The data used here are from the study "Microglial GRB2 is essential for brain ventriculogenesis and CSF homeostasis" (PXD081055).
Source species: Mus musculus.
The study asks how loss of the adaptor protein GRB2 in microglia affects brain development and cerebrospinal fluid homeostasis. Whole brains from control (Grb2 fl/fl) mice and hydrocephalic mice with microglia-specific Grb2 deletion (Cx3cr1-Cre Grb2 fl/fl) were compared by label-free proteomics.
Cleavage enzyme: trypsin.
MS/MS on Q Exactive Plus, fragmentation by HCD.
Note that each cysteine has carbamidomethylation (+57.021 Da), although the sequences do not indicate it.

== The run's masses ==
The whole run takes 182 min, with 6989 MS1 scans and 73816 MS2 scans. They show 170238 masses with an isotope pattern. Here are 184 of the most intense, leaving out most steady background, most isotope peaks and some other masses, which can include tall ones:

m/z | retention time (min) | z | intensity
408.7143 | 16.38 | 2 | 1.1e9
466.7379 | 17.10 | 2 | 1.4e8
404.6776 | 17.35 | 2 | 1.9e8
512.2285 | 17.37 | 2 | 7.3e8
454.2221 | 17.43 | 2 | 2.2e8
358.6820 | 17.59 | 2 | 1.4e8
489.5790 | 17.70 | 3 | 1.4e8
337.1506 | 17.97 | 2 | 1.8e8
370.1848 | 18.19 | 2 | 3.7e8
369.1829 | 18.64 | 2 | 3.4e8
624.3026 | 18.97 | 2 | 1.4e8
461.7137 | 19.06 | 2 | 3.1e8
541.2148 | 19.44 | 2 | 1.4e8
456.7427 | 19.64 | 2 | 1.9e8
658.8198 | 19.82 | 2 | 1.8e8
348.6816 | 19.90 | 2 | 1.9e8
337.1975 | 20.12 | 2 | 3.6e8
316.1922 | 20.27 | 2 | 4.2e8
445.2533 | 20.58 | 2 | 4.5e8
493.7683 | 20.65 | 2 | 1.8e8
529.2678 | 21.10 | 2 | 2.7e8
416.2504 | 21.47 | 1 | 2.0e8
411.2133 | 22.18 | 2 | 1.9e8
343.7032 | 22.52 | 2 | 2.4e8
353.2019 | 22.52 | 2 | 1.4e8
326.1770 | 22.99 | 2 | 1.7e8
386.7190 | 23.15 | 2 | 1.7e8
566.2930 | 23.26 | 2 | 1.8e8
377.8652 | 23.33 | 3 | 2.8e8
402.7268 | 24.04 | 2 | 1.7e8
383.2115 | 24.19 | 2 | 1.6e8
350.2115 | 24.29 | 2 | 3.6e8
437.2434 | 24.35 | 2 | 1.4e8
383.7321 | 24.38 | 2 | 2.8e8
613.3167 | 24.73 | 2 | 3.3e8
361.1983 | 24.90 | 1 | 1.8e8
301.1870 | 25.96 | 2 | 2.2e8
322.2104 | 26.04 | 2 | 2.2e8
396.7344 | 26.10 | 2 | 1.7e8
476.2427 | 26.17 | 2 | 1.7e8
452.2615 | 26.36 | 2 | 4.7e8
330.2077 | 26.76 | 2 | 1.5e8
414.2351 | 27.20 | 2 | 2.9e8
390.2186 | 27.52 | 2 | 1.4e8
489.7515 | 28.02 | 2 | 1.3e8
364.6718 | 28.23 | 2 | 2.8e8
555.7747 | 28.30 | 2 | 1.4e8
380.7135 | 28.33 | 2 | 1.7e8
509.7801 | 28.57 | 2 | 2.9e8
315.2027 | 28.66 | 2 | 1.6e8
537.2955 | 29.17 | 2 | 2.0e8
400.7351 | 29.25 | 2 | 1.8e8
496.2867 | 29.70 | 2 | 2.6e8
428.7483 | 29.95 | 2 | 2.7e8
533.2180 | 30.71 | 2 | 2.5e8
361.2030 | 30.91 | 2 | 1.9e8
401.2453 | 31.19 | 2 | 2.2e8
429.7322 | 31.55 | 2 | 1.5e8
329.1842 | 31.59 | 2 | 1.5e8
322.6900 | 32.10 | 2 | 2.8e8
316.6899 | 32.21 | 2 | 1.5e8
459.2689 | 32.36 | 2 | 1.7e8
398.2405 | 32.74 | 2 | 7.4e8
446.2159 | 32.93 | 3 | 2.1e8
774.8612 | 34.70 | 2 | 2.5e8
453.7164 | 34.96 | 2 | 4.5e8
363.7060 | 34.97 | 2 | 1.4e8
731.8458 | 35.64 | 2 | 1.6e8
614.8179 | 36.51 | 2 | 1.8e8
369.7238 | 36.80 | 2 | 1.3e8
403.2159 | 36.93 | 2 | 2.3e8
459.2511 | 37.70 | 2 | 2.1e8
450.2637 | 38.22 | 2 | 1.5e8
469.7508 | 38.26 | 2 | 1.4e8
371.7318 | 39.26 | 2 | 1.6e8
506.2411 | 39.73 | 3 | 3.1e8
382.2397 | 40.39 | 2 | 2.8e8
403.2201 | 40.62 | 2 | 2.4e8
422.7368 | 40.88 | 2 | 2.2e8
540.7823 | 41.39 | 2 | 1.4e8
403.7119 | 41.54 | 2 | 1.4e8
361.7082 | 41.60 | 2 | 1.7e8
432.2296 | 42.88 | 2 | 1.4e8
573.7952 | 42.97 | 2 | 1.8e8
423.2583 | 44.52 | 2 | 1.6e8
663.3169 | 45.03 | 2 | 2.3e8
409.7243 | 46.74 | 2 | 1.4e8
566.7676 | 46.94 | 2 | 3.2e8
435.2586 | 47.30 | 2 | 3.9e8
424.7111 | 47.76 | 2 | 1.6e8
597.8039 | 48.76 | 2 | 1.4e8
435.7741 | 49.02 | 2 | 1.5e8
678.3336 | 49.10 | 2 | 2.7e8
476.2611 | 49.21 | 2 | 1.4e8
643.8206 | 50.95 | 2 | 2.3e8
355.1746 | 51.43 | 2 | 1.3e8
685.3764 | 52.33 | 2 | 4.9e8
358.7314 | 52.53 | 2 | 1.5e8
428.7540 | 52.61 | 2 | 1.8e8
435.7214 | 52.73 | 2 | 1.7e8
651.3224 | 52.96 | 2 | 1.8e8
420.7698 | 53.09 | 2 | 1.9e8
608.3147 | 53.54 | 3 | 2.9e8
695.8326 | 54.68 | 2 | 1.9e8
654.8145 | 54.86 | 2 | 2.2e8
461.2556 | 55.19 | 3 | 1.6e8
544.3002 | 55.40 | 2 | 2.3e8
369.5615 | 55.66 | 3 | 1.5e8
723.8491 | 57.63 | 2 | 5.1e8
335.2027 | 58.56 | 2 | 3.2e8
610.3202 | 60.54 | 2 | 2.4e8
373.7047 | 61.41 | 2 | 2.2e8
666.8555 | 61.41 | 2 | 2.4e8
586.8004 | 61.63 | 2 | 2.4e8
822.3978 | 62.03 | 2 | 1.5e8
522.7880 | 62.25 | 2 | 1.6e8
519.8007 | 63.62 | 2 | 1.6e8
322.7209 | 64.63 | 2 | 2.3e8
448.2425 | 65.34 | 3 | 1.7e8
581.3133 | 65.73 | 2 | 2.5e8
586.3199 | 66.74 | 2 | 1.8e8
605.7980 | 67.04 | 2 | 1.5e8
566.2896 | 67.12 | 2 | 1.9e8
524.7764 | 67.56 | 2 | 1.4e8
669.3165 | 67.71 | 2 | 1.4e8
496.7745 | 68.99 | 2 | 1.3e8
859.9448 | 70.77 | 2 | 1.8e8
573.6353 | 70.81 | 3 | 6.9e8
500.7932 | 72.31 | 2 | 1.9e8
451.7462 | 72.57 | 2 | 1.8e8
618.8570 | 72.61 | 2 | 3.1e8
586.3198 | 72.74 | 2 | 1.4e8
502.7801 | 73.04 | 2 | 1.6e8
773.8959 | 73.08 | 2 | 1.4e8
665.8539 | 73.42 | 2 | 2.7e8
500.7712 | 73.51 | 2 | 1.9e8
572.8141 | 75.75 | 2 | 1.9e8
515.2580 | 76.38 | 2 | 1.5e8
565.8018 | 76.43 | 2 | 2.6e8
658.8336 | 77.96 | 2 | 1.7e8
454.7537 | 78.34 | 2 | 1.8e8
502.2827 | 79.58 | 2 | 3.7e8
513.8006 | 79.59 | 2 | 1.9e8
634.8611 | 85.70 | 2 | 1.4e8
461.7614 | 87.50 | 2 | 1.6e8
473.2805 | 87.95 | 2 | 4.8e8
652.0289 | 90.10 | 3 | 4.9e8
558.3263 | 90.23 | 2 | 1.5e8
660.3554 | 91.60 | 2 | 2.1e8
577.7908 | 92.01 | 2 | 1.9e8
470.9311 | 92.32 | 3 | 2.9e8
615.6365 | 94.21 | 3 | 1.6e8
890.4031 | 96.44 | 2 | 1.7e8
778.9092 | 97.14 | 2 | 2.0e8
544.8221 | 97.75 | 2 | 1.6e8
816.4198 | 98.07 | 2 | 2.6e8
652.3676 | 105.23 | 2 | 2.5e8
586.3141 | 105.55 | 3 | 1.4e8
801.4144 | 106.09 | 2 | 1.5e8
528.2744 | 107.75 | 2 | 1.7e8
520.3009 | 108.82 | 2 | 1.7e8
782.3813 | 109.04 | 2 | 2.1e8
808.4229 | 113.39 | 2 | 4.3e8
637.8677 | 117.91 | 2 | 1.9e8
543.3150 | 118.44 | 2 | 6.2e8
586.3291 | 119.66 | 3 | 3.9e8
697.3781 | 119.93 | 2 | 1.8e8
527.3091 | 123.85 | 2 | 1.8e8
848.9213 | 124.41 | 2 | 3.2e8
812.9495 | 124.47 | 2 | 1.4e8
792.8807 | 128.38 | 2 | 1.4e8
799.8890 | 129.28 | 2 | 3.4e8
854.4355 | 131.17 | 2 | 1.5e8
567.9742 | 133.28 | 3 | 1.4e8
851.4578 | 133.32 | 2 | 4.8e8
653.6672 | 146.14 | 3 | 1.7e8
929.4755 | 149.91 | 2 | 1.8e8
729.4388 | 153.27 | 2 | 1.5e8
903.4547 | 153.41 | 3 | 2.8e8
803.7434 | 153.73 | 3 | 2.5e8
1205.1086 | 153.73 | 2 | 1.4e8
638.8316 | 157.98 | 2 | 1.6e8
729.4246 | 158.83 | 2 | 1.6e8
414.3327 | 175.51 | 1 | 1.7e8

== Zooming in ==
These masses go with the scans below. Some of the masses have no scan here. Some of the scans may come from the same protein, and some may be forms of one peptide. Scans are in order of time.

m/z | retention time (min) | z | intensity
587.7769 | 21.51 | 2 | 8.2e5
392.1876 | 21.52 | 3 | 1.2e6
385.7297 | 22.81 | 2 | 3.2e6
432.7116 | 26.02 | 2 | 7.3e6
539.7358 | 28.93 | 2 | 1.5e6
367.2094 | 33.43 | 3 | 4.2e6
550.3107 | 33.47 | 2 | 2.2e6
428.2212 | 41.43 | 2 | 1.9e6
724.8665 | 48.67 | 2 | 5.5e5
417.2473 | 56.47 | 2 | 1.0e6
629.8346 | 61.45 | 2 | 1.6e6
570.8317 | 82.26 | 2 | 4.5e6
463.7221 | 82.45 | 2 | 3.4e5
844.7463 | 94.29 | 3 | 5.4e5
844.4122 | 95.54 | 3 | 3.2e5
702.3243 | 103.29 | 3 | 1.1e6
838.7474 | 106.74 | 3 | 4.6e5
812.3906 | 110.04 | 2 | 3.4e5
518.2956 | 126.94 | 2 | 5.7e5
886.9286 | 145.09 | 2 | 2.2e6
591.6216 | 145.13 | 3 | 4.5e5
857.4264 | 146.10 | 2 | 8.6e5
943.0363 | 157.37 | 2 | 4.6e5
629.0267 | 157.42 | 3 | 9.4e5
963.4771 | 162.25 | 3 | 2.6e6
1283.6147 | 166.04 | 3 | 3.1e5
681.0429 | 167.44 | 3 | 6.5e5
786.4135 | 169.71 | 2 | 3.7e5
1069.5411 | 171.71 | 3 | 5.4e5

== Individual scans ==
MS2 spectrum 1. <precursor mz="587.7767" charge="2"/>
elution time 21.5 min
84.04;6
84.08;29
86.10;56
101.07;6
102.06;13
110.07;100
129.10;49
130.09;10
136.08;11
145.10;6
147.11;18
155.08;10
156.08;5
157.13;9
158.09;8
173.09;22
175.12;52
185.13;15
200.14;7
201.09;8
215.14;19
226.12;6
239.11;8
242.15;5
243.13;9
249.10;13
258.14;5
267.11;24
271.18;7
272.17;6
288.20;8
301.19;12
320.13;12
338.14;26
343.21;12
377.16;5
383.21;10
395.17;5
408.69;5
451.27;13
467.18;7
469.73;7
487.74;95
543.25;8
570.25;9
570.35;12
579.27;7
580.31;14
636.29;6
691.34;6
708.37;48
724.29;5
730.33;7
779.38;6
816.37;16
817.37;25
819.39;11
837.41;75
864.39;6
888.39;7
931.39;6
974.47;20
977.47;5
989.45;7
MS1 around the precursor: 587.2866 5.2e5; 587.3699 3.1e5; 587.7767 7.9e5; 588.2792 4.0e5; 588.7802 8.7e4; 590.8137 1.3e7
Likeliest peptide: AEHEQEYIR
Est. probability: 0.99
From: a variant or close relative of Traf2 and NCK-interacting protein kinase (Tnik, P83510)
Labelled peaks: 84.04: immonium E-H2O, 86.10: immonium L/I, 101.07: immonium Q, 102.06: immonium E, 110.07: immonium H, 136.08: immonium Y, 158.09: y(1)-NH3, 173.09: a(2), 175.12: y(1), 201.09: b(2), 239.11: int EH-CO, 249.10: int EH-H2O, 267.11: int EH, 271.18: y(2)-NH3, 288.20: y(2), 320.13: b(3)-H2O, 338.14: b(3), 377.16: int HEQ-H2O, 395.17: int HEQ, 451.27: y(3), 467.18: b(4), 487.74: y(7)^2, 543.25: y(8)-H2O^2, 579.27: prec-NH3^2, 580.31: y(4), 691.34: y(5)-NH3, 708.37: y(5), 724.29: b(6), 837.41: y(6), 974.47: y(7)

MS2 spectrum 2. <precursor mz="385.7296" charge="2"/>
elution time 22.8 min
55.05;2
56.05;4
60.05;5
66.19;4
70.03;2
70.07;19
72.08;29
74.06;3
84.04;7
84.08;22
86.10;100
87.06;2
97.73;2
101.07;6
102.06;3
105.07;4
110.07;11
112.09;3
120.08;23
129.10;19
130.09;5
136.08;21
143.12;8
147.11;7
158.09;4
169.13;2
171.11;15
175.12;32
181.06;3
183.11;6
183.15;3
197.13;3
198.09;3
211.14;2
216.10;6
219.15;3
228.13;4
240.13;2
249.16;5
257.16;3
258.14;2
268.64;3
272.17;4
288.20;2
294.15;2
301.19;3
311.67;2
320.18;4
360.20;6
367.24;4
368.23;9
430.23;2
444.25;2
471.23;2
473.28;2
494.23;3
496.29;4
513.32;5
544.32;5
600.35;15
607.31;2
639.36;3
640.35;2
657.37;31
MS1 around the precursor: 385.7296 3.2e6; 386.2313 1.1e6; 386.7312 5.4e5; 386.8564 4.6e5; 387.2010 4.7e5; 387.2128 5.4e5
Likeliest peptide: LGSQPIR
Est. probability: 0.90
From: Traf2 and NCK-interacting protein kinase (Tnik, P83510)
Labelled peaks: 60.05: immonium S, 70.07: immonium P, 84.04: immonium Q-NH3, 86.10: immonium L/I, 101.07: immonium Q, 112.09: immonium R-NH3, 143.12: a(2), 158.09: y(1)-NH3, 171.11: b(2), 175.12: y(1), 183.15: int PI-CO, 198.09: int SQ-H2O, 211.14: int PI, 216.10: int SQ, 240.13: b(3)-H2O, 257.16: y(4)^2, 258.14: b(3), 288.20: y(2), 320.18: y(6)-H2O^2, 367.24: y(3)-H2O, 368.23: y(3)-NH3, 496.29: y(4)-NH3, 513.32: y(4), 600.35: y(5), 639.36: y(6)-H2O, 657.37: y(6)

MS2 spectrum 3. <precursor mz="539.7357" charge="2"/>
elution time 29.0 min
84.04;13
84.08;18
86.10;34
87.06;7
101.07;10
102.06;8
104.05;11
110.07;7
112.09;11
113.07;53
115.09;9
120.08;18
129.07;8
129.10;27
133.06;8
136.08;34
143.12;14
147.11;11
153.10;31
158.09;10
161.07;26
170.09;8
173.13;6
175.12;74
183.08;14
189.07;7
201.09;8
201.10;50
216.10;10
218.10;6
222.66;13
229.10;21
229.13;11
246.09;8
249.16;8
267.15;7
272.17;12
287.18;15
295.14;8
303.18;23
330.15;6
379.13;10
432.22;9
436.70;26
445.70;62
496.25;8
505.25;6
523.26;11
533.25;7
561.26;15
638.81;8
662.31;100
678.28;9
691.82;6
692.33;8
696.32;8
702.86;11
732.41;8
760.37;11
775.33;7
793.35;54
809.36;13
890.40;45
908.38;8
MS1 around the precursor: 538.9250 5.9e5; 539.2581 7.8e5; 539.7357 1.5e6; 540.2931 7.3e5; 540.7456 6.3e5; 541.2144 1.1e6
Likeliest peptide: GMPMTEEQR
Est. probability: 0.99
From: Neurobeachin (Nbea, Q9EPN1)
Labelled peaks: 84.04: immonium E-H2O, 101.07: immonium Q, 102.06: immonium E, 104.05: immonium M, 112.09: immonium R-NH3, 158.09: y(1)-NH3, 161.07: a(2), 175.12: y(1), 189.07: b(2), 201.10: int MP-CO, 229.10: int MP, 303.18: y(2), 330.15: int PMT, 432.22: y(3), 436.70: y(7)-H2O^2, 445.70: y(7)^2, 561.26: y(4), 662.31: y(5), 775.33: y(6)-H2O, 793.35: y(6), 890.40: y(7)

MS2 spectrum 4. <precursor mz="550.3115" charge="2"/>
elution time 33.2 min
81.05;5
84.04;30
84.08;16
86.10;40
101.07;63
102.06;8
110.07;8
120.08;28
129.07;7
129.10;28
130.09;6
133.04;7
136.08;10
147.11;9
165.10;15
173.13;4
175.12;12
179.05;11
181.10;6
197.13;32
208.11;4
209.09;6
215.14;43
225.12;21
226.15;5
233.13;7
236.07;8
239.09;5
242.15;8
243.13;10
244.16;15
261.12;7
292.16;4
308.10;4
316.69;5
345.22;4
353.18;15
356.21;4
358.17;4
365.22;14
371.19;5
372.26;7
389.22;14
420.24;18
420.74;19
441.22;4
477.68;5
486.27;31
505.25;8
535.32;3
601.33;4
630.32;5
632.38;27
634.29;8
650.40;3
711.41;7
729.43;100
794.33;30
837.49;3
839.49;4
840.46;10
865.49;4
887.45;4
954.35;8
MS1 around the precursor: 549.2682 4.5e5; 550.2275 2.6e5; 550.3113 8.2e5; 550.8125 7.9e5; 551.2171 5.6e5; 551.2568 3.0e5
Likeliest peptide: EIQPPYKPK
Est. probability: 0.99
From: Protein kinase C beta type (Prkcb, P68404)
Labelled peaks: 84.04: immonium E-H2O, 84.08: immonium K-NH3, 86.10: immonium L/I, 101.07: immonium Q, 102.06: a(1), 129.10: y(1)-H2O, 130.09: y(1)-NH3, 136.08: immonium Y, 147.11: y(1), 215.14: a(2), 225.12: b(2)-H2O, 226.15: y(2)-H2O, 233.13: int PY-CO, 242.15: int IQ, 243.13: b(2), 244.16: y(2), 261.12: int PY, 292.16: int YK, 316.69: y(5)^2, 353.18: b(3)-H2O, 358.17: int PPY, 365.22: y(6)^2, 371.19: b(3), 372.26: y(3), 389.22: int PYK, 420.74: y(7)-NH3^2, 486.27: int PPYK, 535.32: y(4), 632.38: y(5), 729.43: y(6), 840.46: y(7)-NH3

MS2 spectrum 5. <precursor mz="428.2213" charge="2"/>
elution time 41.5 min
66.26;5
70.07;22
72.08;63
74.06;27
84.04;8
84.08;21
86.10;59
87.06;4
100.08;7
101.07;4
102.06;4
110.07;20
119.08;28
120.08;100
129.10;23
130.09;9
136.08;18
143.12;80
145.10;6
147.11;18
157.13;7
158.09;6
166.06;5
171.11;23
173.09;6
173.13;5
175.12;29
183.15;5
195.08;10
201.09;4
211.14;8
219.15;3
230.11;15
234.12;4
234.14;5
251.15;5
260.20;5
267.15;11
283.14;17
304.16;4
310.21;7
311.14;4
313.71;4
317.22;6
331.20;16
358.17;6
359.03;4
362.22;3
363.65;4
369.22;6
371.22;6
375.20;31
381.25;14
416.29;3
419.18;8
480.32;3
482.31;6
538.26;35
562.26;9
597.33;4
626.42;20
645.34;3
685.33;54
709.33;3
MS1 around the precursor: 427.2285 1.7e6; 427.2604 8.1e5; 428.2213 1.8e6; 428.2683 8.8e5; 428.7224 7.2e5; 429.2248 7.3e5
Likeliest peptide: AVFYAER
Est. probability: 0.99
From: Neurobeachin (Nbea, Q9EPN1)
Labelled peaks: 72.08: immonium V, 84.04: immonium E-H2O, 102.06: immonium E, 120.08: immonium F, 136.08: immonium Y, 143.12: a(2), 158.09: y(1)-NH3, 171.11: b(2), 173.09: int AE-CO, 175.12: y(1), 201.09: int AE, 283.14: int FY-CO, 304.16: y(2), 311.14: int FY, 358.17: y(3)-NH3, 375.20: y(3), 538.26: y(4), 685.33: y(5)

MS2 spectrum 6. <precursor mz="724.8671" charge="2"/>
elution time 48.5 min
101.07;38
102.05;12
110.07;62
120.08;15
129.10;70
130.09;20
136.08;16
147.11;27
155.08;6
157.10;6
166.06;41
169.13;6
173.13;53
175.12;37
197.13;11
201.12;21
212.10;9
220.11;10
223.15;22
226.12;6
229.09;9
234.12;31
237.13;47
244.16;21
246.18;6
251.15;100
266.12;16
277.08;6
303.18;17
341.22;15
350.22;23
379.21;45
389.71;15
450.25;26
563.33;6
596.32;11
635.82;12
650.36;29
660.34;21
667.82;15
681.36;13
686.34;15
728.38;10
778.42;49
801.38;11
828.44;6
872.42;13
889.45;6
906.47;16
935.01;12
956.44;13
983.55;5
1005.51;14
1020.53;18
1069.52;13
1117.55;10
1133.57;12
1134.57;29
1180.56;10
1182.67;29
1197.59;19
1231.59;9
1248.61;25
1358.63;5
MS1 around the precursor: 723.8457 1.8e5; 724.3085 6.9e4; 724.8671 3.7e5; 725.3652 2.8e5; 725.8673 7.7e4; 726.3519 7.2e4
Likeliest peptide: TVNNNQQSLFQR
Est. probability: 0.99
From: Lysosomal-trafficking regulator (Lyst, P97412)
Labelled peaks: 101.07: immonium Q, 120.08: immonium F, 173.13: a(2), 175.12: y(1), 201.12: b(2), 303.18: y(2), 389.71: y(6)^2, 450.25: y(3), 563.33: y(4), 650.36: y(5), 778.42: y(6), 889.45: y(7)-NH3, 906.47: y(7), 1020.53: y(8), 1117.55: y(9)-NH3, 1134.57: y(9), 1231.59: y(10)-NH3, 1248.61: y(10)

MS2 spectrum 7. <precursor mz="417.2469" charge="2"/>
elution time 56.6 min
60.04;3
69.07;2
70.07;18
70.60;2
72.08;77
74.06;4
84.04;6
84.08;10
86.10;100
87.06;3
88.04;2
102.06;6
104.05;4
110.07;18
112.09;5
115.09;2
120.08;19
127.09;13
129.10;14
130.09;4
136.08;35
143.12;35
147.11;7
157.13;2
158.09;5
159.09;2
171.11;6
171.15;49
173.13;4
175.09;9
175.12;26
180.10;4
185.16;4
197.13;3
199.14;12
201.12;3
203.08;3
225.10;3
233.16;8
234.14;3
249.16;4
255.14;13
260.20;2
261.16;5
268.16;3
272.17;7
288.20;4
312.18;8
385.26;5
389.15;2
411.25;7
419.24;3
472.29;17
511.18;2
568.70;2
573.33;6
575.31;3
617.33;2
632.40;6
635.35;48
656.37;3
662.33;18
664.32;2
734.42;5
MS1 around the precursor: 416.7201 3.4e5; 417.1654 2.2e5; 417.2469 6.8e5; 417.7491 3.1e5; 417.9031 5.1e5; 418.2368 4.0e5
Likeliest peptide: VVYSLPR
Est. probability: 0.99
From: Neurobeachin (Nbea, Q9EPN1)
Labelled peaks: 60.04: immonium S, 70.07: immonium P, 72.08: immonium V, 86.10: immonium L/I, 112.09: immonium R-NH3, 136.08: immonium Y, 158.09: y(1)-NH3, 171.15: a(2), 173.13: int SL-CO, 175.12: y(1), 199.14: b(2), 201.12: int SL, 255.14: y(2)-NH3, 272.17: y(2), 385.26: y(3), 472.29: y(4), 617.33: y(5)-H2O, 635.35: y(5), 734.42: y(6)

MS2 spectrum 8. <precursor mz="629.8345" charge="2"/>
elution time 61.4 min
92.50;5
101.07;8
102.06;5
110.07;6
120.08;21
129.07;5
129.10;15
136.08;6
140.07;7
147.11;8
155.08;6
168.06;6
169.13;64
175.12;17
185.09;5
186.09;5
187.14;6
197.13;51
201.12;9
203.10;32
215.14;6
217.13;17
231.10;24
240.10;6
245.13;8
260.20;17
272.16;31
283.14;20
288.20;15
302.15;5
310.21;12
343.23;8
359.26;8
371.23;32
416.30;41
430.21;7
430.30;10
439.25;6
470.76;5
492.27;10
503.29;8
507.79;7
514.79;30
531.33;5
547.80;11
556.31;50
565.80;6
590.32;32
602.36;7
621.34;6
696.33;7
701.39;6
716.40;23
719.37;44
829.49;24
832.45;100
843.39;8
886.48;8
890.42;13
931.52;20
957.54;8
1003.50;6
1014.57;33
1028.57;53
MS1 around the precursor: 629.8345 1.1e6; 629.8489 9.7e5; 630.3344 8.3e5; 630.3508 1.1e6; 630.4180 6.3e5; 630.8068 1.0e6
Likeliest peptide: TEPVLESSLQR
Est. probability: 0.99
From: Traf2 and NCK-interacting protein kinase (Tnik, P83510)
Labelled peaks: 101.07: immonium Q, 102.06: immonium E, 175.12: y(1), 203.10: a(2), 231.10: b(2), 310.21: int PVL, 439.25: int EPVL, 503.29: y(4), 514.79: y(9)^2, 590.32: y(5), 719.37: y(6), 832.45: y(7), 931.52: y(8), 1028.57: y(9)
Likely also present: FPGQLNADLRK/2 at m/z 629.85, with 147.11: y(1), 245.13: b(2), 302.15: b(3), 416.30: y(3), 430.21: b(4), 531.33: y(4), 602.36: y(5), 716.40: y(6), 829.49: y(7), 843.39: b(8), 957.54: y(8), 1014.57: y(9)

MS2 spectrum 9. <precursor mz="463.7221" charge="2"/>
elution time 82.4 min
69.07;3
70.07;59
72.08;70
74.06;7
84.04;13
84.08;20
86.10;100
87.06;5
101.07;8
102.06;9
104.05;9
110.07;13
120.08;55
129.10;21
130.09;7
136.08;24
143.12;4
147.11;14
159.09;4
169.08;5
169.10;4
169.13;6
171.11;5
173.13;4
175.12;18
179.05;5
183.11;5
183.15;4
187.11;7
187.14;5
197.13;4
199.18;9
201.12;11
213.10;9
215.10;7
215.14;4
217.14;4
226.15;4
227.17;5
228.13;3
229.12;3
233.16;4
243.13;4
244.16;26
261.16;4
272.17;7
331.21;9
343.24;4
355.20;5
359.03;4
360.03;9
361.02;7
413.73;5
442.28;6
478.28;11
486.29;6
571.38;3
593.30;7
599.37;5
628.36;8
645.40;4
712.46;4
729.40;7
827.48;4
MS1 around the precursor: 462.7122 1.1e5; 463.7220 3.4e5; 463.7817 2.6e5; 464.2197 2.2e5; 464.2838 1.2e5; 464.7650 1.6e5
Likeliest peptide: EGFDFGVR
Est. probability: 0.95
From: Lysosomal-trafficking regulator (Lyst, P97412)
Labelled peaks: 72.08: immonium V, 84.04: immonium E-H2O, 102.06: a(1), 120.08: immonium F, 175.12: y(1), 331.21: y(3), 478.28: y(4), 593.30: y(5)
Likely also present: VDLILEPK/2 at m/z 463.78, with 147.11: y(1), 215.10: b(2), 244.16: y(2), 486.29: y(4), 599.37: y(5), 712.46: y(6), 827.48: y(7)

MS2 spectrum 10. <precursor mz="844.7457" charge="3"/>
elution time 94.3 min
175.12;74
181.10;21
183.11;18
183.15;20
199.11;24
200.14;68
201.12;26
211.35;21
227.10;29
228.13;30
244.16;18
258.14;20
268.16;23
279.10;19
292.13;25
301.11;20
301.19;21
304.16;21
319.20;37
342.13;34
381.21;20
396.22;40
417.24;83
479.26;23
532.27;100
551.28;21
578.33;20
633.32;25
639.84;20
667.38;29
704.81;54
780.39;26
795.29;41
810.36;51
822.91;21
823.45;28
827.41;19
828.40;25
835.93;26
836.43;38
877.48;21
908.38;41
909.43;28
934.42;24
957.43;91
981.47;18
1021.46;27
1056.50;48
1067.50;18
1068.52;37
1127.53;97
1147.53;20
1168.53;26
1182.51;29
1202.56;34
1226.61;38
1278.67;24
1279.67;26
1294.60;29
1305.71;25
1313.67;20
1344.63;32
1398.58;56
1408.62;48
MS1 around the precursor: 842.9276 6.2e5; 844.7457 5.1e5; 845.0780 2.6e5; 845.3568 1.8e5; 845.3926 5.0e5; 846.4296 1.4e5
Likeliest peptide: NLPAVQTVAPMPEDSAENM[Oxidation]SITAK via the M+2 peak
Est. probability: 0.90
From: Neurobeachin (Nbea, Q9EPN1)
Labelled peaks: 200.14: a(2), 201.12: y(2)-NH3, 228.13: b(2), 268.16: int PAV, 301.19: y(3)-H2O, 319.20: y(3), 342.13: int PED, 396.22: b(4), 704.81: y(13)^2, 780.39: y(7), 810.36: y(15)-NH3^2, 877.48: b(9)-NH3, 909.43: y(8), 1067.50: y(10), 1182.51: y(11), 1344.63: y(13)-CH4SO, 1408.62: y(13)

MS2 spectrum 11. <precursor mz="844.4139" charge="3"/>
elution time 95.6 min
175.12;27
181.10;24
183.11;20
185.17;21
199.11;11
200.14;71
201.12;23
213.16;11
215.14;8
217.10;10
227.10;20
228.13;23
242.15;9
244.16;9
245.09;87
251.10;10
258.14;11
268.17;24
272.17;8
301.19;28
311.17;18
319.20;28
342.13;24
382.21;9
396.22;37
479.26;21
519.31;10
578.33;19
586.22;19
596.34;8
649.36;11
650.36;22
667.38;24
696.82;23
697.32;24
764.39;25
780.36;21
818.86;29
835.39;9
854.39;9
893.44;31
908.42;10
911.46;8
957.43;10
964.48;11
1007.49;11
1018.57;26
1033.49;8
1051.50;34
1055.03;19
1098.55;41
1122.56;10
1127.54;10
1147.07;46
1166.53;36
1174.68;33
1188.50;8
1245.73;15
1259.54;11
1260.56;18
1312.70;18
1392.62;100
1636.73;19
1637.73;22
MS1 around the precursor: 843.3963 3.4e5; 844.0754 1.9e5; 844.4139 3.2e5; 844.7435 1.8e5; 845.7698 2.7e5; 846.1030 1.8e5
Likeliest peptide: NLPAVQTVAPM[Oxidation]PEDSAENMSITAK via the M+1 peak
Est. probability: 0.95
From: Neurobeachin (Nbea, Q9EPN1)
Labelled peaks: 199.11: int PE-CO, 200.14: a(2), 201.12: y(2)-NH3, 215.14: int IT, 217.10: int PM[Oxidation]-CO, 227.10: int PE, 228.13: b(2), 245.09: int PM[Oxidation], 268.17: int PAV, 301.19: y(3)-H2O, 319.20: y(3), 342.13: int PED, 396.22: b(4), 519.31: y(5), 586.22: int PM[Oxidation]PED, 596.34: int PAVQTV, 650.36: y(6), 696.82: y(13)^2, 764.39: y(7), 818.86: y(15)^2, 854.39: y(16)^2, 893.44: y(8), 964.48: y(9), 1033.49: y(10)-H2O, 1051.50: y(10), 1166.53: y(11), 1392.62: y(13), 1636.73: y(15), 1637.73: y(15)+i

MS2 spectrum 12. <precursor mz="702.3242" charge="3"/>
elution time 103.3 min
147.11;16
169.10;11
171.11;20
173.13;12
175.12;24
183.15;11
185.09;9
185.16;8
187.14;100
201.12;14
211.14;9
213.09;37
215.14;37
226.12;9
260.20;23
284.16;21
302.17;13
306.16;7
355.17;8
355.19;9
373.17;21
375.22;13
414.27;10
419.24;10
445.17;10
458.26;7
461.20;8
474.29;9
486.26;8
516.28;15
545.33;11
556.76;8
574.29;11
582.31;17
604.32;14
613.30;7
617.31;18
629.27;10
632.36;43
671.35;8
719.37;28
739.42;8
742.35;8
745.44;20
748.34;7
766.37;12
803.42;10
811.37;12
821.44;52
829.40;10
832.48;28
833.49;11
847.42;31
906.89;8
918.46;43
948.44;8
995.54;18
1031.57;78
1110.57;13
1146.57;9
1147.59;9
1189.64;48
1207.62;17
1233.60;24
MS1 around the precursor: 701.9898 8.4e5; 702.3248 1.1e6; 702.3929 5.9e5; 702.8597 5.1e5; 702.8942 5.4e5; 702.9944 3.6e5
Likeliest peptide: GSVCDGSYAPDYSLSAVDLK via the M+1 peak
Est. probability: 0.99
From: Dual specificity calcium/calmodulin-dependent 3',5'-cyclic nucleotide phosphodiesterase 1A (Pde1a, Q61481)
Labelled peaks: 147.11: y(1), 226.12: b(3)-H2O, 260.20: y(2), 373.17: int SAVD, 375.22: y(3), 474.29: y(4), 545.33: y(5), 604.32: y(11)^2, 632.36: y(6), 745.44: y(7), 832.48: y(8), 995.54: y(9), 1110.57: y(10), 1207.62: y(11)

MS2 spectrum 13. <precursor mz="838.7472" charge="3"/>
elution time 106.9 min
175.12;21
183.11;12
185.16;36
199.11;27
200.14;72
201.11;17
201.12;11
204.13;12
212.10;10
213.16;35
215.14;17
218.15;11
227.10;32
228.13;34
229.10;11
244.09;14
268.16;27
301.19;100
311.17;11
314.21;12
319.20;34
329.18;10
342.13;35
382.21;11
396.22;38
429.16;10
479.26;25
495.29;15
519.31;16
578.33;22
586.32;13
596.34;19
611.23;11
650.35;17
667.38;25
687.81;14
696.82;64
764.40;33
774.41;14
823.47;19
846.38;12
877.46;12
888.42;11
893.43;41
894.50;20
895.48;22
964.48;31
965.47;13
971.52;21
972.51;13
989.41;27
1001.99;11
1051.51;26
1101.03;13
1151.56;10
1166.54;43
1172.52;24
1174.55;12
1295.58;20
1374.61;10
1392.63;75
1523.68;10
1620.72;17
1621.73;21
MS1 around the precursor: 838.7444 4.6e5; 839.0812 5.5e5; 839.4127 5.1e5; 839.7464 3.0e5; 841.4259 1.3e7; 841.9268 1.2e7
Likeliest peptide: NLPAVQTVAPMPEDSAENMSITAK
Est. probability: 0.95
From: Neurobeachin (Nbea, Q9EPN1)
Labelled peaks: 199.11: int PE-CO, 200.14: a(2), 201.11: int PM-CO, 201.12: y(2)-NH3, 215.14: int IT, 218.15: y(2), 227.10: int PE, 228.13: b(2), 229.10: int PM, 244.09: int EN, 268.16: int PAV, 301.19: y(3)-H2O, 311.17: int VQT-H2O, 319.20: y(3), 329.18: int VQT, 342.13: int PED, 396.22: b(4), 429.16: int PEDS, 495.29: b(5), 519.31: y(5), 596.34: int PAVQTV, 650.35: y(6), 687.81: y(13)-H2O^2, 696.82: y(13)^2, 764.40: y(7), 823.47: b(8), 846.38: y(16)^2, 893.43: y(8), 894.50: b(9), 964.48: y(9), 1051.51: y(10), 1166.54: y(11), 1295.58: y(12), 1374.61: y(13)-H2O, 1392.63: y(13), 1523.68: y(14), 1620.72: y(15), 1621.73: y(15)+i

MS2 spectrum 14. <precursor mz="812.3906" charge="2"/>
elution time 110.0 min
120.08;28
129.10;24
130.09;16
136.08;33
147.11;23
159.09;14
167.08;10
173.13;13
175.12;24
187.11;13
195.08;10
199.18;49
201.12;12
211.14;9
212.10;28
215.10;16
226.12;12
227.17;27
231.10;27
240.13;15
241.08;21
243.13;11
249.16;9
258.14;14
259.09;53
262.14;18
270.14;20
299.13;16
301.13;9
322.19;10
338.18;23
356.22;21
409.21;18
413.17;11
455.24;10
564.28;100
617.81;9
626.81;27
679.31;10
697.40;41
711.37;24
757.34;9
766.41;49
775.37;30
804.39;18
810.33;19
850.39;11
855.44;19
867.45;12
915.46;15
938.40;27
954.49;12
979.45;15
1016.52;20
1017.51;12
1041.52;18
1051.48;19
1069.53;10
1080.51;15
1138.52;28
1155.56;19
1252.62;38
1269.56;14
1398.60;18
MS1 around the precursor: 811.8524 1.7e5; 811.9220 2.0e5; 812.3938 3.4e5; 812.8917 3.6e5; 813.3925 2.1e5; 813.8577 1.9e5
Likeliest peptide: EELPNSSTPFLFDK
Est. probability: 0.90
From: Neurobeachin (Nbea, Q9EPN1)
Labelled peaks: 120.08: immonium F, 129.10: y(1)-H2O, 130.09: y(1)-NH3, 147.11: y(1), 231.10: a(2), 241.08: b(2)-H2O, 259.09: b(2), 262.14: y(2), 299.13: int PNS, 409.21: y(3), 617.81: y(11)-H2O^2, 626.81: y(11)^2, 757.34: b(7), 766.41: y(6), 867.45: y(7), 938.40: b(9)-NH3, 954.49: y(8), 1041.52: y(9), 1155.56: y(10), 1252.62: y(11)

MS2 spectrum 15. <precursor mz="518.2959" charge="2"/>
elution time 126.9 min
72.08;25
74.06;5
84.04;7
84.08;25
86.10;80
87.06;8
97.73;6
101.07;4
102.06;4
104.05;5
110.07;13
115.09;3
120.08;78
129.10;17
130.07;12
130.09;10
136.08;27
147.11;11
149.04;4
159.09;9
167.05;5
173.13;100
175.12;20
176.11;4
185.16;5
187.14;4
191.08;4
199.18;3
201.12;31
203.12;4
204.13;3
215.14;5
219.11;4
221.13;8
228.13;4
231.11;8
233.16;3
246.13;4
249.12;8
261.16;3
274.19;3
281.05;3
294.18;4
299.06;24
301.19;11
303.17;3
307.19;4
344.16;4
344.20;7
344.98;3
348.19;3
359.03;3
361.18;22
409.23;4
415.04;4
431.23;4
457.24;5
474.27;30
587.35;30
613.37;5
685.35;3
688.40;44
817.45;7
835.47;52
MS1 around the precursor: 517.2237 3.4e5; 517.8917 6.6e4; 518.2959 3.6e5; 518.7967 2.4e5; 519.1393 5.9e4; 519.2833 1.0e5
Likeliest peptide: SLFTLLGER
Est. probability: 0.99
From: Neurobeachin (Nbea, Q9EPN1)
Labelled peaks: 74.06: immonium T, 84.04: immonium E-H2O, 86.10: immonium L/I, 102.06: immonium E, 120.08: immonium F, 173.13: a(2), 175.12: y(1), 187.14: int TL-CO, 201.12: b(2), 215.14: int TL, 221.13: int FT-CO, 231.11: int FT-H2O, 233.16: int LF-CO, 249.12: int FT, 261.16: int LF, 294.18: y(5)^2, 344.16: y(3)-NH3, 348.19: b(3), 361.18: y(3), 409.23: y(7)-H2O^2, 431.23: b(4)-H2O, 457.24: y(4)-NH3, 474.27: y(4), 587.35: y(5), 688.40: y(6), 817.45: y(7)-H2O, 835.47: y(7)

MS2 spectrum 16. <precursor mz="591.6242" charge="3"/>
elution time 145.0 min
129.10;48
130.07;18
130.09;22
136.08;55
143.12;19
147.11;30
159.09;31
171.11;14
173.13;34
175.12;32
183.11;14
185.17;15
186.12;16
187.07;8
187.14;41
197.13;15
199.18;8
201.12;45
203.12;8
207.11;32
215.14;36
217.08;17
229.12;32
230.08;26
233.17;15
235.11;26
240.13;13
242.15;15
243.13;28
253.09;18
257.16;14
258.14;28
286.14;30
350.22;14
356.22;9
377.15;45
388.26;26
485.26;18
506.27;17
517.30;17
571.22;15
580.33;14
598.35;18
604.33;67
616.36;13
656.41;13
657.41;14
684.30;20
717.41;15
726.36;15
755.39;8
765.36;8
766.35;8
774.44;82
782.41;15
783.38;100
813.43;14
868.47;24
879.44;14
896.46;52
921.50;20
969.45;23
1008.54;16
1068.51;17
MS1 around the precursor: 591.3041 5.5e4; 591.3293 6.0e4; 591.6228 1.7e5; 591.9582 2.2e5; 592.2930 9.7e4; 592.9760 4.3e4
Likeliest peptide: NDFMGSLSFGISELQK
Est. probability: 0.99
From: Protein kinase C beta type (Prkcb, P68404)
Labelled peaks: 129.10: y(1)-H2O, 130.09: y(1)-NH3, 147.11: y(1), 230.08: b(2), 257.16: y(2)-H2O, 258.14: y(2)-NH3, 377.15: b(3), 388.26: y(3), 517.30: y(4), 604.33: y(5), 717.41: y(6), 774.44: y(7), 921.50: y(8), 1008.54: y(9)

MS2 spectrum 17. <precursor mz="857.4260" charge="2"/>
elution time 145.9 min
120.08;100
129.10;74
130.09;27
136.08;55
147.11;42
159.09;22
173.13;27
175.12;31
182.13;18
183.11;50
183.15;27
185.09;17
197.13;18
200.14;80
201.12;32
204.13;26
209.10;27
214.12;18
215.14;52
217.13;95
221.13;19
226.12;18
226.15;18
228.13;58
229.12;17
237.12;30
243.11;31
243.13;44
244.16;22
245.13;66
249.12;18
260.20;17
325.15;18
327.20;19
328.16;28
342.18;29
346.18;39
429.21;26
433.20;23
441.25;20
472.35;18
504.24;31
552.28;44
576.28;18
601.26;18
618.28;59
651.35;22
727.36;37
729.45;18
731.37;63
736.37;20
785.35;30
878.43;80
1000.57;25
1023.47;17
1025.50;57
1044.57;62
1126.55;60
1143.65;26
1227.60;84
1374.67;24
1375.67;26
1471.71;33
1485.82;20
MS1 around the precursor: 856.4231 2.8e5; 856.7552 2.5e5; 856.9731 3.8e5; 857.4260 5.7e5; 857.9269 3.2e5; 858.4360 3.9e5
Likeliest peptide: IEPFTTFFLNANDGK
Est. probability: 0.99
From: Neurobeachin (Nbea, Q9EPN1)
Labelled peaks: 120.08: immonium F, 129.10: y(1)-H2O, 130.09: y(1)-NH3, 147.11: y(1), 204.13: y(2), 215.14: a(2), 243.13: b(2), 328.16: int PFT-H2O, 346.18: int PFT, 433.20: y(4), 504.24: y(5), 601.26: y(6)-NH3, 618.28: y(6), 727.36: y(13)-H2O^2, 731.37: y(7), 736.37: y(13)^2, 878.43: y(8), 1025.50: y(9), 1126.55: y(10), 1227.60: y(11), 1374.67: y(12), 1375.67: y(12)+i, 1471.71: y(13)

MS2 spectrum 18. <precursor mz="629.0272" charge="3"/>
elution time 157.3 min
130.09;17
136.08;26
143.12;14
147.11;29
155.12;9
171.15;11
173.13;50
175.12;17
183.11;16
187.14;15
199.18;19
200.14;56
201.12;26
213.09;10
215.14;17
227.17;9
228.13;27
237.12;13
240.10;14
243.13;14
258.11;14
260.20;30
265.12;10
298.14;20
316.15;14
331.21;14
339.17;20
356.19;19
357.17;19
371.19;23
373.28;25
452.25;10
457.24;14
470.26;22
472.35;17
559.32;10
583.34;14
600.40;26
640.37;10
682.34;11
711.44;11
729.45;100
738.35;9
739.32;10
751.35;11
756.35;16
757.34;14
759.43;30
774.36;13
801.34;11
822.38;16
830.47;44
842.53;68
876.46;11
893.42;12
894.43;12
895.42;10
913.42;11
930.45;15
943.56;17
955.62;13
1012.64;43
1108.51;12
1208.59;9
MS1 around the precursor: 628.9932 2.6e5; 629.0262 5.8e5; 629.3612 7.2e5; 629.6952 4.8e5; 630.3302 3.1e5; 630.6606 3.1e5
Likeliest peptide: NLQTSTEVGLIEQVLLK
Est. probability: 0.99
From: Neurobeachin (Nbea, Q9EPN1)
Labelled peaks: 130.09: y(1)-NH3, 147.11: y(1), 187.14: y(3)^2, 199.18: int LI-CO, 200.14: a(2), 215.14: int IE-CO, 227.17: int LI, 228.13: b(2), 240.10: int EQ-H2O, 243.13: int IE, 258.11: int EQ, 260.20: y(2), 339.17: b(3)-NH3, 356.19: b(3), 357.17: int EQV, 371.19: int IEQ, 373.28: y(3), 457.24: b(4), 470.26: int IEQV, 472.35: y(4), 600.40: y(5), 711.44: y(6)-H2O, 729.45: y(6), 756.35: b(7)-H2O, 757.34: b(7)-NH3, 774.36: b(7), 842.53: y(7), 913.42: b(9)-NH3, 930.45: b(9), 955.62: y(8), 1012.64: y(9)

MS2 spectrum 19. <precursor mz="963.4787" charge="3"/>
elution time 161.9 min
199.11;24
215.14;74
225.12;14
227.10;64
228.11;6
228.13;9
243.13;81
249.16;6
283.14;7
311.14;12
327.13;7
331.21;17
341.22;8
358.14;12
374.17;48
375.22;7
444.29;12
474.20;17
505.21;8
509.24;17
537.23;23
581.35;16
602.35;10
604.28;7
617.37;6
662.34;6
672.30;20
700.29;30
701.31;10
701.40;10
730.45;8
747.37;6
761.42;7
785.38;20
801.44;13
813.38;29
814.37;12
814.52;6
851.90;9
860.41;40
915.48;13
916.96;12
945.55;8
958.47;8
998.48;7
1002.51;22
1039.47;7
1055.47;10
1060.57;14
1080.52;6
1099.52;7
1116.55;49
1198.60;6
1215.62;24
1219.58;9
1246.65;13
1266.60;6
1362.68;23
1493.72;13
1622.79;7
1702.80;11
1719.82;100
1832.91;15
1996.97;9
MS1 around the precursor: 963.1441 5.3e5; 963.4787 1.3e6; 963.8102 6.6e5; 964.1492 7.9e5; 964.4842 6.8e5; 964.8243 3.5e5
Likeliest peptide: ELIPEFYYLPEMFVNSNGYHLGVR via the M+1 peak
Est. probability: 0.99
From: Neurobeachin (Nbea, Q9EPN1)
Labelled peaks: 199.11: int PE-CO, 215.14: a(2), 225.12: b(2)-H2O, 227.10: int PE, 243.13: b(2), 283.14: int FY-CO, 311.14: int FY, 327.13: int YY, 331.21: y(3), 358.14: int PEM, 374.17: int PEF, 444.29: y(4), 474.20: int FYY, 505.21: int PEMF, 537.23: int PEFY, 581.35: y(5), 604.28: int PEMFV, 700.29: int PEFYY, 747.37: y(13)^2, 801.44: y(7), 813.38: int PEFYYL, 851.90: y(15)-NH3^2, 860.41: y(15)^2, 915.48: y(8), 916.96: y(16)^2, 1002.51: y(9), 1099.52: y(10)-NH3, 1116.55: y(10), 1198.60: y(11)-NH3, 1215.62: y(11), 1266.60: y(21)^2, 1362.68: y(12), 1493.72: y(13), 1702.80: y(15)-NH3, 1719.82: y(15), 1832.91: y(16)

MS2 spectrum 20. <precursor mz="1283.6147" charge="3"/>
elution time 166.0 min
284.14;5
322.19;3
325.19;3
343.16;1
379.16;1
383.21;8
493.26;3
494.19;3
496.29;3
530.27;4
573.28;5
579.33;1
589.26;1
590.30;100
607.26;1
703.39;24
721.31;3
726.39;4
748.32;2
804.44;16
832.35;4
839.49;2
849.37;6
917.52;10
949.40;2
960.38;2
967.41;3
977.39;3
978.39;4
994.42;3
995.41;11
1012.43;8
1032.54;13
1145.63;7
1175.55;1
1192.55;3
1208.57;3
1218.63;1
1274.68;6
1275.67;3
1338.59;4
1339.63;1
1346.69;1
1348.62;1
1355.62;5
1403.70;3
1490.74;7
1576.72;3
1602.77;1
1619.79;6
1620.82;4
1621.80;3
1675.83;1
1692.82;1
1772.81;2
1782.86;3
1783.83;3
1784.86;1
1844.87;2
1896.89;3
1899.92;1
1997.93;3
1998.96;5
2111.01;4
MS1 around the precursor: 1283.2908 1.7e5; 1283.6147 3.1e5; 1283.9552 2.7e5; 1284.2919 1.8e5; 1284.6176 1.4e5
Likeliest peptide: TYNDLNQYPVFPWVLTNYESEELDLTLPGNFR via the M+1 peak
Est. probability: 0.85
Other contenders: TYNDLNQYPVFPWVLTN[Deamidated]YESEELDLTLPGNFR [0.05]
Either deamidation, or the instrument picked a heavier isotope.
From: Neurobeachin (Nbea, Q9EPN1)
Labelled peaks under the best match: 284.14: int PW, 322.19: y(2), 343.16: int NDL, 379.16: b(3), 383.21: int PWV, 493.26: y(4), 494.19: b(4), 496.29: int PWVL, 530.27: int VFPW, 573.28: y(5)-NH3, 589.26: b(5)-H2O, 590.30: y(5), 607.26: b(5), 703.39: y(6), 721.31: b(6), 726.39: int PVFPWV, 804.44: y(7), 832.35: b(7)-NH3, 849.37: b(7), 917.52: y(8), 994.42: b(8)-H2O, 995.41: b(8)-NH3, 1012.43: b(8), 1032.54: y(9), 1145.63: y(10), 1208.57: b(10), 1274.68: y(11), 1338.59: b(11)-NH3, 1355.62: b(11), 1403.70: y(12), 1490.74: y(13), 1602.77: y(14)-NH3, 1619.79: y(14), 1782.86: y(15), 1783.83: y(30)-NH3^2, 1896.89: y(16), 1997.93: y(17), 2111.01: y(18)

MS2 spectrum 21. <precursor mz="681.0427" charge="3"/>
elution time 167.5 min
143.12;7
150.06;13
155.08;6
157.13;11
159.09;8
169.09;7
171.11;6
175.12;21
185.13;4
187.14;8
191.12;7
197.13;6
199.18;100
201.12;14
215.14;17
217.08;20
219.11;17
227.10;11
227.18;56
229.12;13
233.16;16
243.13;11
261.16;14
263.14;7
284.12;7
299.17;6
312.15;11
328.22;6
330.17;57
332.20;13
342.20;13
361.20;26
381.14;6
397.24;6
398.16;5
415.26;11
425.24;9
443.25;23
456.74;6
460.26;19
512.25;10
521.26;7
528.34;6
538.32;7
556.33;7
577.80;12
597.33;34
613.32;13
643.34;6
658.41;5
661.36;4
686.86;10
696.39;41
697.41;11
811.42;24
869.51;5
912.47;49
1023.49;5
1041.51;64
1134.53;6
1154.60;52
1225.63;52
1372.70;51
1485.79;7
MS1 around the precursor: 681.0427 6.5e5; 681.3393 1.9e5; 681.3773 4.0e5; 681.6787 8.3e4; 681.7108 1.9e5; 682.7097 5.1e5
Likeliest peptide: LLTDLLFALETDVHVWR
Est. probability: 0.99
From: Neurobeachin (Nbea, Q9EPN1)
Labelled peaks: 157.13: int AL-CO, 159.09: immonium W, 175.12: y(1), 185.13: int AL, 187.14: int LT-CO, 191.12: int FA-CO, 197.13: int LT-H2O, 199.18: a(2), 201.12: int DL-CO, 215.14: int LT, 217.08: int TD, 219.11: int FA, 227.18: b(2), 229.12: int DL, 233.16: int LF-CO, 243.13: int LE, 261.16: int LF, 299.17: y(4)^2, 312.15: int LTD-H2O, 328.22: b(3), 330.17: int LTD, 332.20: int LFA, 342.20: int DLL, 361.20: y(2), 415.26: a(4), 425.24: b(4)-H2O, 443.25: b(4), 456.74: y(7)^2, 460.26: y(3), 512.25: y(8)-H2O^2, 521.26: y(8)^2, 528.34: a(5), 538.32: b(5)-H2O, 556.33: b(5), 577.80: y(9)^2, 597.33: y(4), 613.32: y(10)^2, 686.86: y(11)^2, 696.39: y(5), 811.42: y(6), 869.51: b(8)-H2O, 912.47: y(7), 1023.49: y(8)-H2O, 1041.51: y(8), 1154.60: y(9), 1225.63: y(10), 1372.70: y(11), 1485.79: y(12)

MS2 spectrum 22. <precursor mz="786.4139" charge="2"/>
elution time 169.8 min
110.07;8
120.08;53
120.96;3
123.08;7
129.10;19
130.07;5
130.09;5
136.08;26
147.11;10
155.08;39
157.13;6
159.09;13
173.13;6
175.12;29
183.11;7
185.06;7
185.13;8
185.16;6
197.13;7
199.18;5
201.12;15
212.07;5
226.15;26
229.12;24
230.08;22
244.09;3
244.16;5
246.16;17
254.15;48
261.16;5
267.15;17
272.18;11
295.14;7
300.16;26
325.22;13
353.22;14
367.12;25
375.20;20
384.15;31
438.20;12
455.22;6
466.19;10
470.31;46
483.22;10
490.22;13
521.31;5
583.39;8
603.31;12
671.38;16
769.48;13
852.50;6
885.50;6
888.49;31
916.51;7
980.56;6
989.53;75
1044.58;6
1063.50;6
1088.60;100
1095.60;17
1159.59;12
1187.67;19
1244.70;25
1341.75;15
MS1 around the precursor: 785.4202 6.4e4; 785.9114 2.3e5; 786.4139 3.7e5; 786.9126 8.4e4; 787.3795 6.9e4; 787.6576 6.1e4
Likeliest peptide: LDAIDQM[Oxidation]WLPVVR
Est. probability: 0.99
From: Phosphoglycerate mutase 1 (Pgam1, Q9DBJ1)
Labelled peaks: 159.09: immonium W, 175.12: y(1), 201.12: a(2), 229.12: b(2), 300.16: b(3), 470.31: y(4), 583.39: y(5), 769.48: y(6), 852.50: y(7)-CH4SO, 916.51: y(7), 980.56: y(8)-CH4SO, 1095.60: y(9)-CH4SO, 1159.59: y(9)

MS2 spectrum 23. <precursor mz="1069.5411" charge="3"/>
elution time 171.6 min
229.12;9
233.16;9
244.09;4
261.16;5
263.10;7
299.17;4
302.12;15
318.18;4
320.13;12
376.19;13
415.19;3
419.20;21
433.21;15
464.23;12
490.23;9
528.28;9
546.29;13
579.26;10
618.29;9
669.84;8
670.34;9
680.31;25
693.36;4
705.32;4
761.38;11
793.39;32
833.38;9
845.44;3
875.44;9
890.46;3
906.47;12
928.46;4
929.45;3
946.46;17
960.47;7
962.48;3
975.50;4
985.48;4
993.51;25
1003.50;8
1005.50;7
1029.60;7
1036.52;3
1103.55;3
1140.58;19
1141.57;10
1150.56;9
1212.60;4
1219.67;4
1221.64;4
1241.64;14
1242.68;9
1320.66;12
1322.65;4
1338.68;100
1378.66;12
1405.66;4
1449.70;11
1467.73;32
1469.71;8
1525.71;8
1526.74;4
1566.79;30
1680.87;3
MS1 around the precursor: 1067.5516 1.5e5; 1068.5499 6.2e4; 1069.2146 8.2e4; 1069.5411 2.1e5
Likeliest peptide: STMVAQSQIGFIDFIVEPTFSLLTDSTEK via the M+2 peak
Est. probability: 0.99
From: Dual specificity calcium/calmodulin-dependent 3',5'-cyclic nucleotide phosphodiesterase 1A (Pde1a, Q61481)
Labelled peaks: 229.12: int ID, 233.16: int FI-CO, 261.16: int FI, 263.10: int DF, 299.17: int VAQ, 302.12: b(3)-H2O, 318.18: int IGF, 320.13: b(3), 376.19: int FID, 415.19: int AQSQ, 419.20: b(4), 433.21: int GFID, 464.23: y(4), 490.23: b(5), 546.29: int PTFSL, 579.26: y(5), 618.29: b(6), 669.84: y(12)^2, 670.34: y(12)^2+i, 680.31: y(6), 705.32: b(7), 793.39: y(7), 833.38: b(8), 906.47: y(8), 928.46: b(9)-H2O, 929.45: b(9)-NH3, 946.46: b(9), 962.48: y(17)-H2O^2, 975.50: y(9)-H2O, 985.48: b(10)-H2O, 993.51: y(9), 1003.50: b(10), 1140.58: y(10), 1150.56: b(11), 1241.64: y(11), 1320.66: y(12)-H2O, 1338.68: y(12), 1378.66: b(13), 1449.70: y(13)-H2O, 1467.73: y(13), 1525.71: b(14), 1566.79: y(14)

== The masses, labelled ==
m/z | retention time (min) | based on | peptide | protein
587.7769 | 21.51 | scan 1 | AEHEQEYIR | a variant or close relative of Tnik
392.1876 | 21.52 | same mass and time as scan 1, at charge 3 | AEHEQEYIR | a variant or close relative of Tnik
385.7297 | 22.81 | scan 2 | LGSQPIR | Tnik
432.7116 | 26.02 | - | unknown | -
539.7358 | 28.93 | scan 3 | GMPMTEEQR | Nbea
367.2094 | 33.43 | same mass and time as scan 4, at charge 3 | EIQPPYKPK | Prkcb
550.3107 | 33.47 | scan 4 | EIQPPYKPK | Prkcb
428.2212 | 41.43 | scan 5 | AVFYAER | Nbea
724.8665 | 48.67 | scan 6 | TVNNNQQSLFQR | Lyst
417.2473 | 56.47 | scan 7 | VVYSLPR | Nbea
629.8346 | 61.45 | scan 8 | TEPVLESSLQR | Tnik
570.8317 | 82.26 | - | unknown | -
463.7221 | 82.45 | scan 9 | EGFDFGVR | Lyst
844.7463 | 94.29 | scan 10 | NLPAVQTVAPMPEDSAENM[Oxidation]SITAK via the M+2 peak | Nbea
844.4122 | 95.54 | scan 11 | NLPAVQTVAPM[Oxidation]PEDSAENMSITAK via the M+1 peak | Nbea
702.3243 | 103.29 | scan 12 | GSVCDGSYAPDYSLSAVDLK via the M+1 peak | Pde1a
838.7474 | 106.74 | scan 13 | NLPAVQTVAPMPEDSAENMSITAK | Nbea
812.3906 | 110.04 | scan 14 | EELPNSSTPFLFDK | Nbea
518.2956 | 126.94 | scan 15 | SLFTLLGER | Nbea
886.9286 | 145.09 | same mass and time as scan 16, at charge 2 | NDFMGSLSFGISELQK | Prkcb
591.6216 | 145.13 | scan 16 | NDFMGSLSFGISELQK | Prkcb
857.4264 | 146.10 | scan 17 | IEPFTTFFLNANDGK | Nbea
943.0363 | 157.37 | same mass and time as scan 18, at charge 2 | NLQTSTEVGLIEQVLLK | Nbea
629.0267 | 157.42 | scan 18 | NLQTSTEVGLIEQVLLK | Nbea
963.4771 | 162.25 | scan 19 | ELIPEFYYLPEMFVNSNGYHLGVR via the M+1 peak | Nbea
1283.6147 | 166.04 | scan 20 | TYNDLNQYPVFPWVLTNYESEELDLTLPGNFR via the M+1 peak | Nbea
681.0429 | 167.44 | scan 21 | LLTDLLFALETDVHVWR | Nbea
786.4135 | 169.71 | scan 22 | LDAIDQM[Oxidation]WLPVVR | Pgam1
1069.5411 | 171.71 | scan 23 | STMVAQSQIGFIDFIVEPTFSLLTDSTEK via the M+2 peak | Pde1a

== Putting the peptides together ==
- Scans 1, 2 and 8: 3 peptides of Traf2 and NCK-interacting protein kinase (Tnik, P83510) or of its close relatives.
- Scans 3, 5, 7, 10, 11, 13, 14, 15, 17, 18, 19, 20 and 21: 11 peptides of Neurobeachin (Nbea, Q9EPN1). These scans cover residues 140-156, 779-787, 1127-1140, 1299-1307, 1333-1349, 1854-1877, 2240-2246, 2300-2331, 2345-2351, 2382-2396 and 2423-2446 of its 2936 residues.
- Scans 4 and 16: 2 peptides of Protein kinase C beta type (Prkcb, P68404). These scans cover residues 253-268 and 612-620 of its 671 residues.
- Scans 6 and 9: 2 peptides of Lysosomal-trafficking regulator (Lyst, P97412). These scans cover residues 2851-2862 and 3295-3302 of its 3788 residues.
- Scans 12 and 23: 2 peptides of Dual specificity calcium/calmodulin-dependent 3',5'-cyclic nucleotide phosphodiesterase 1A (Pde1a, Q61481). These scans cover residues 410-438 and 479-498 of its 545 residues.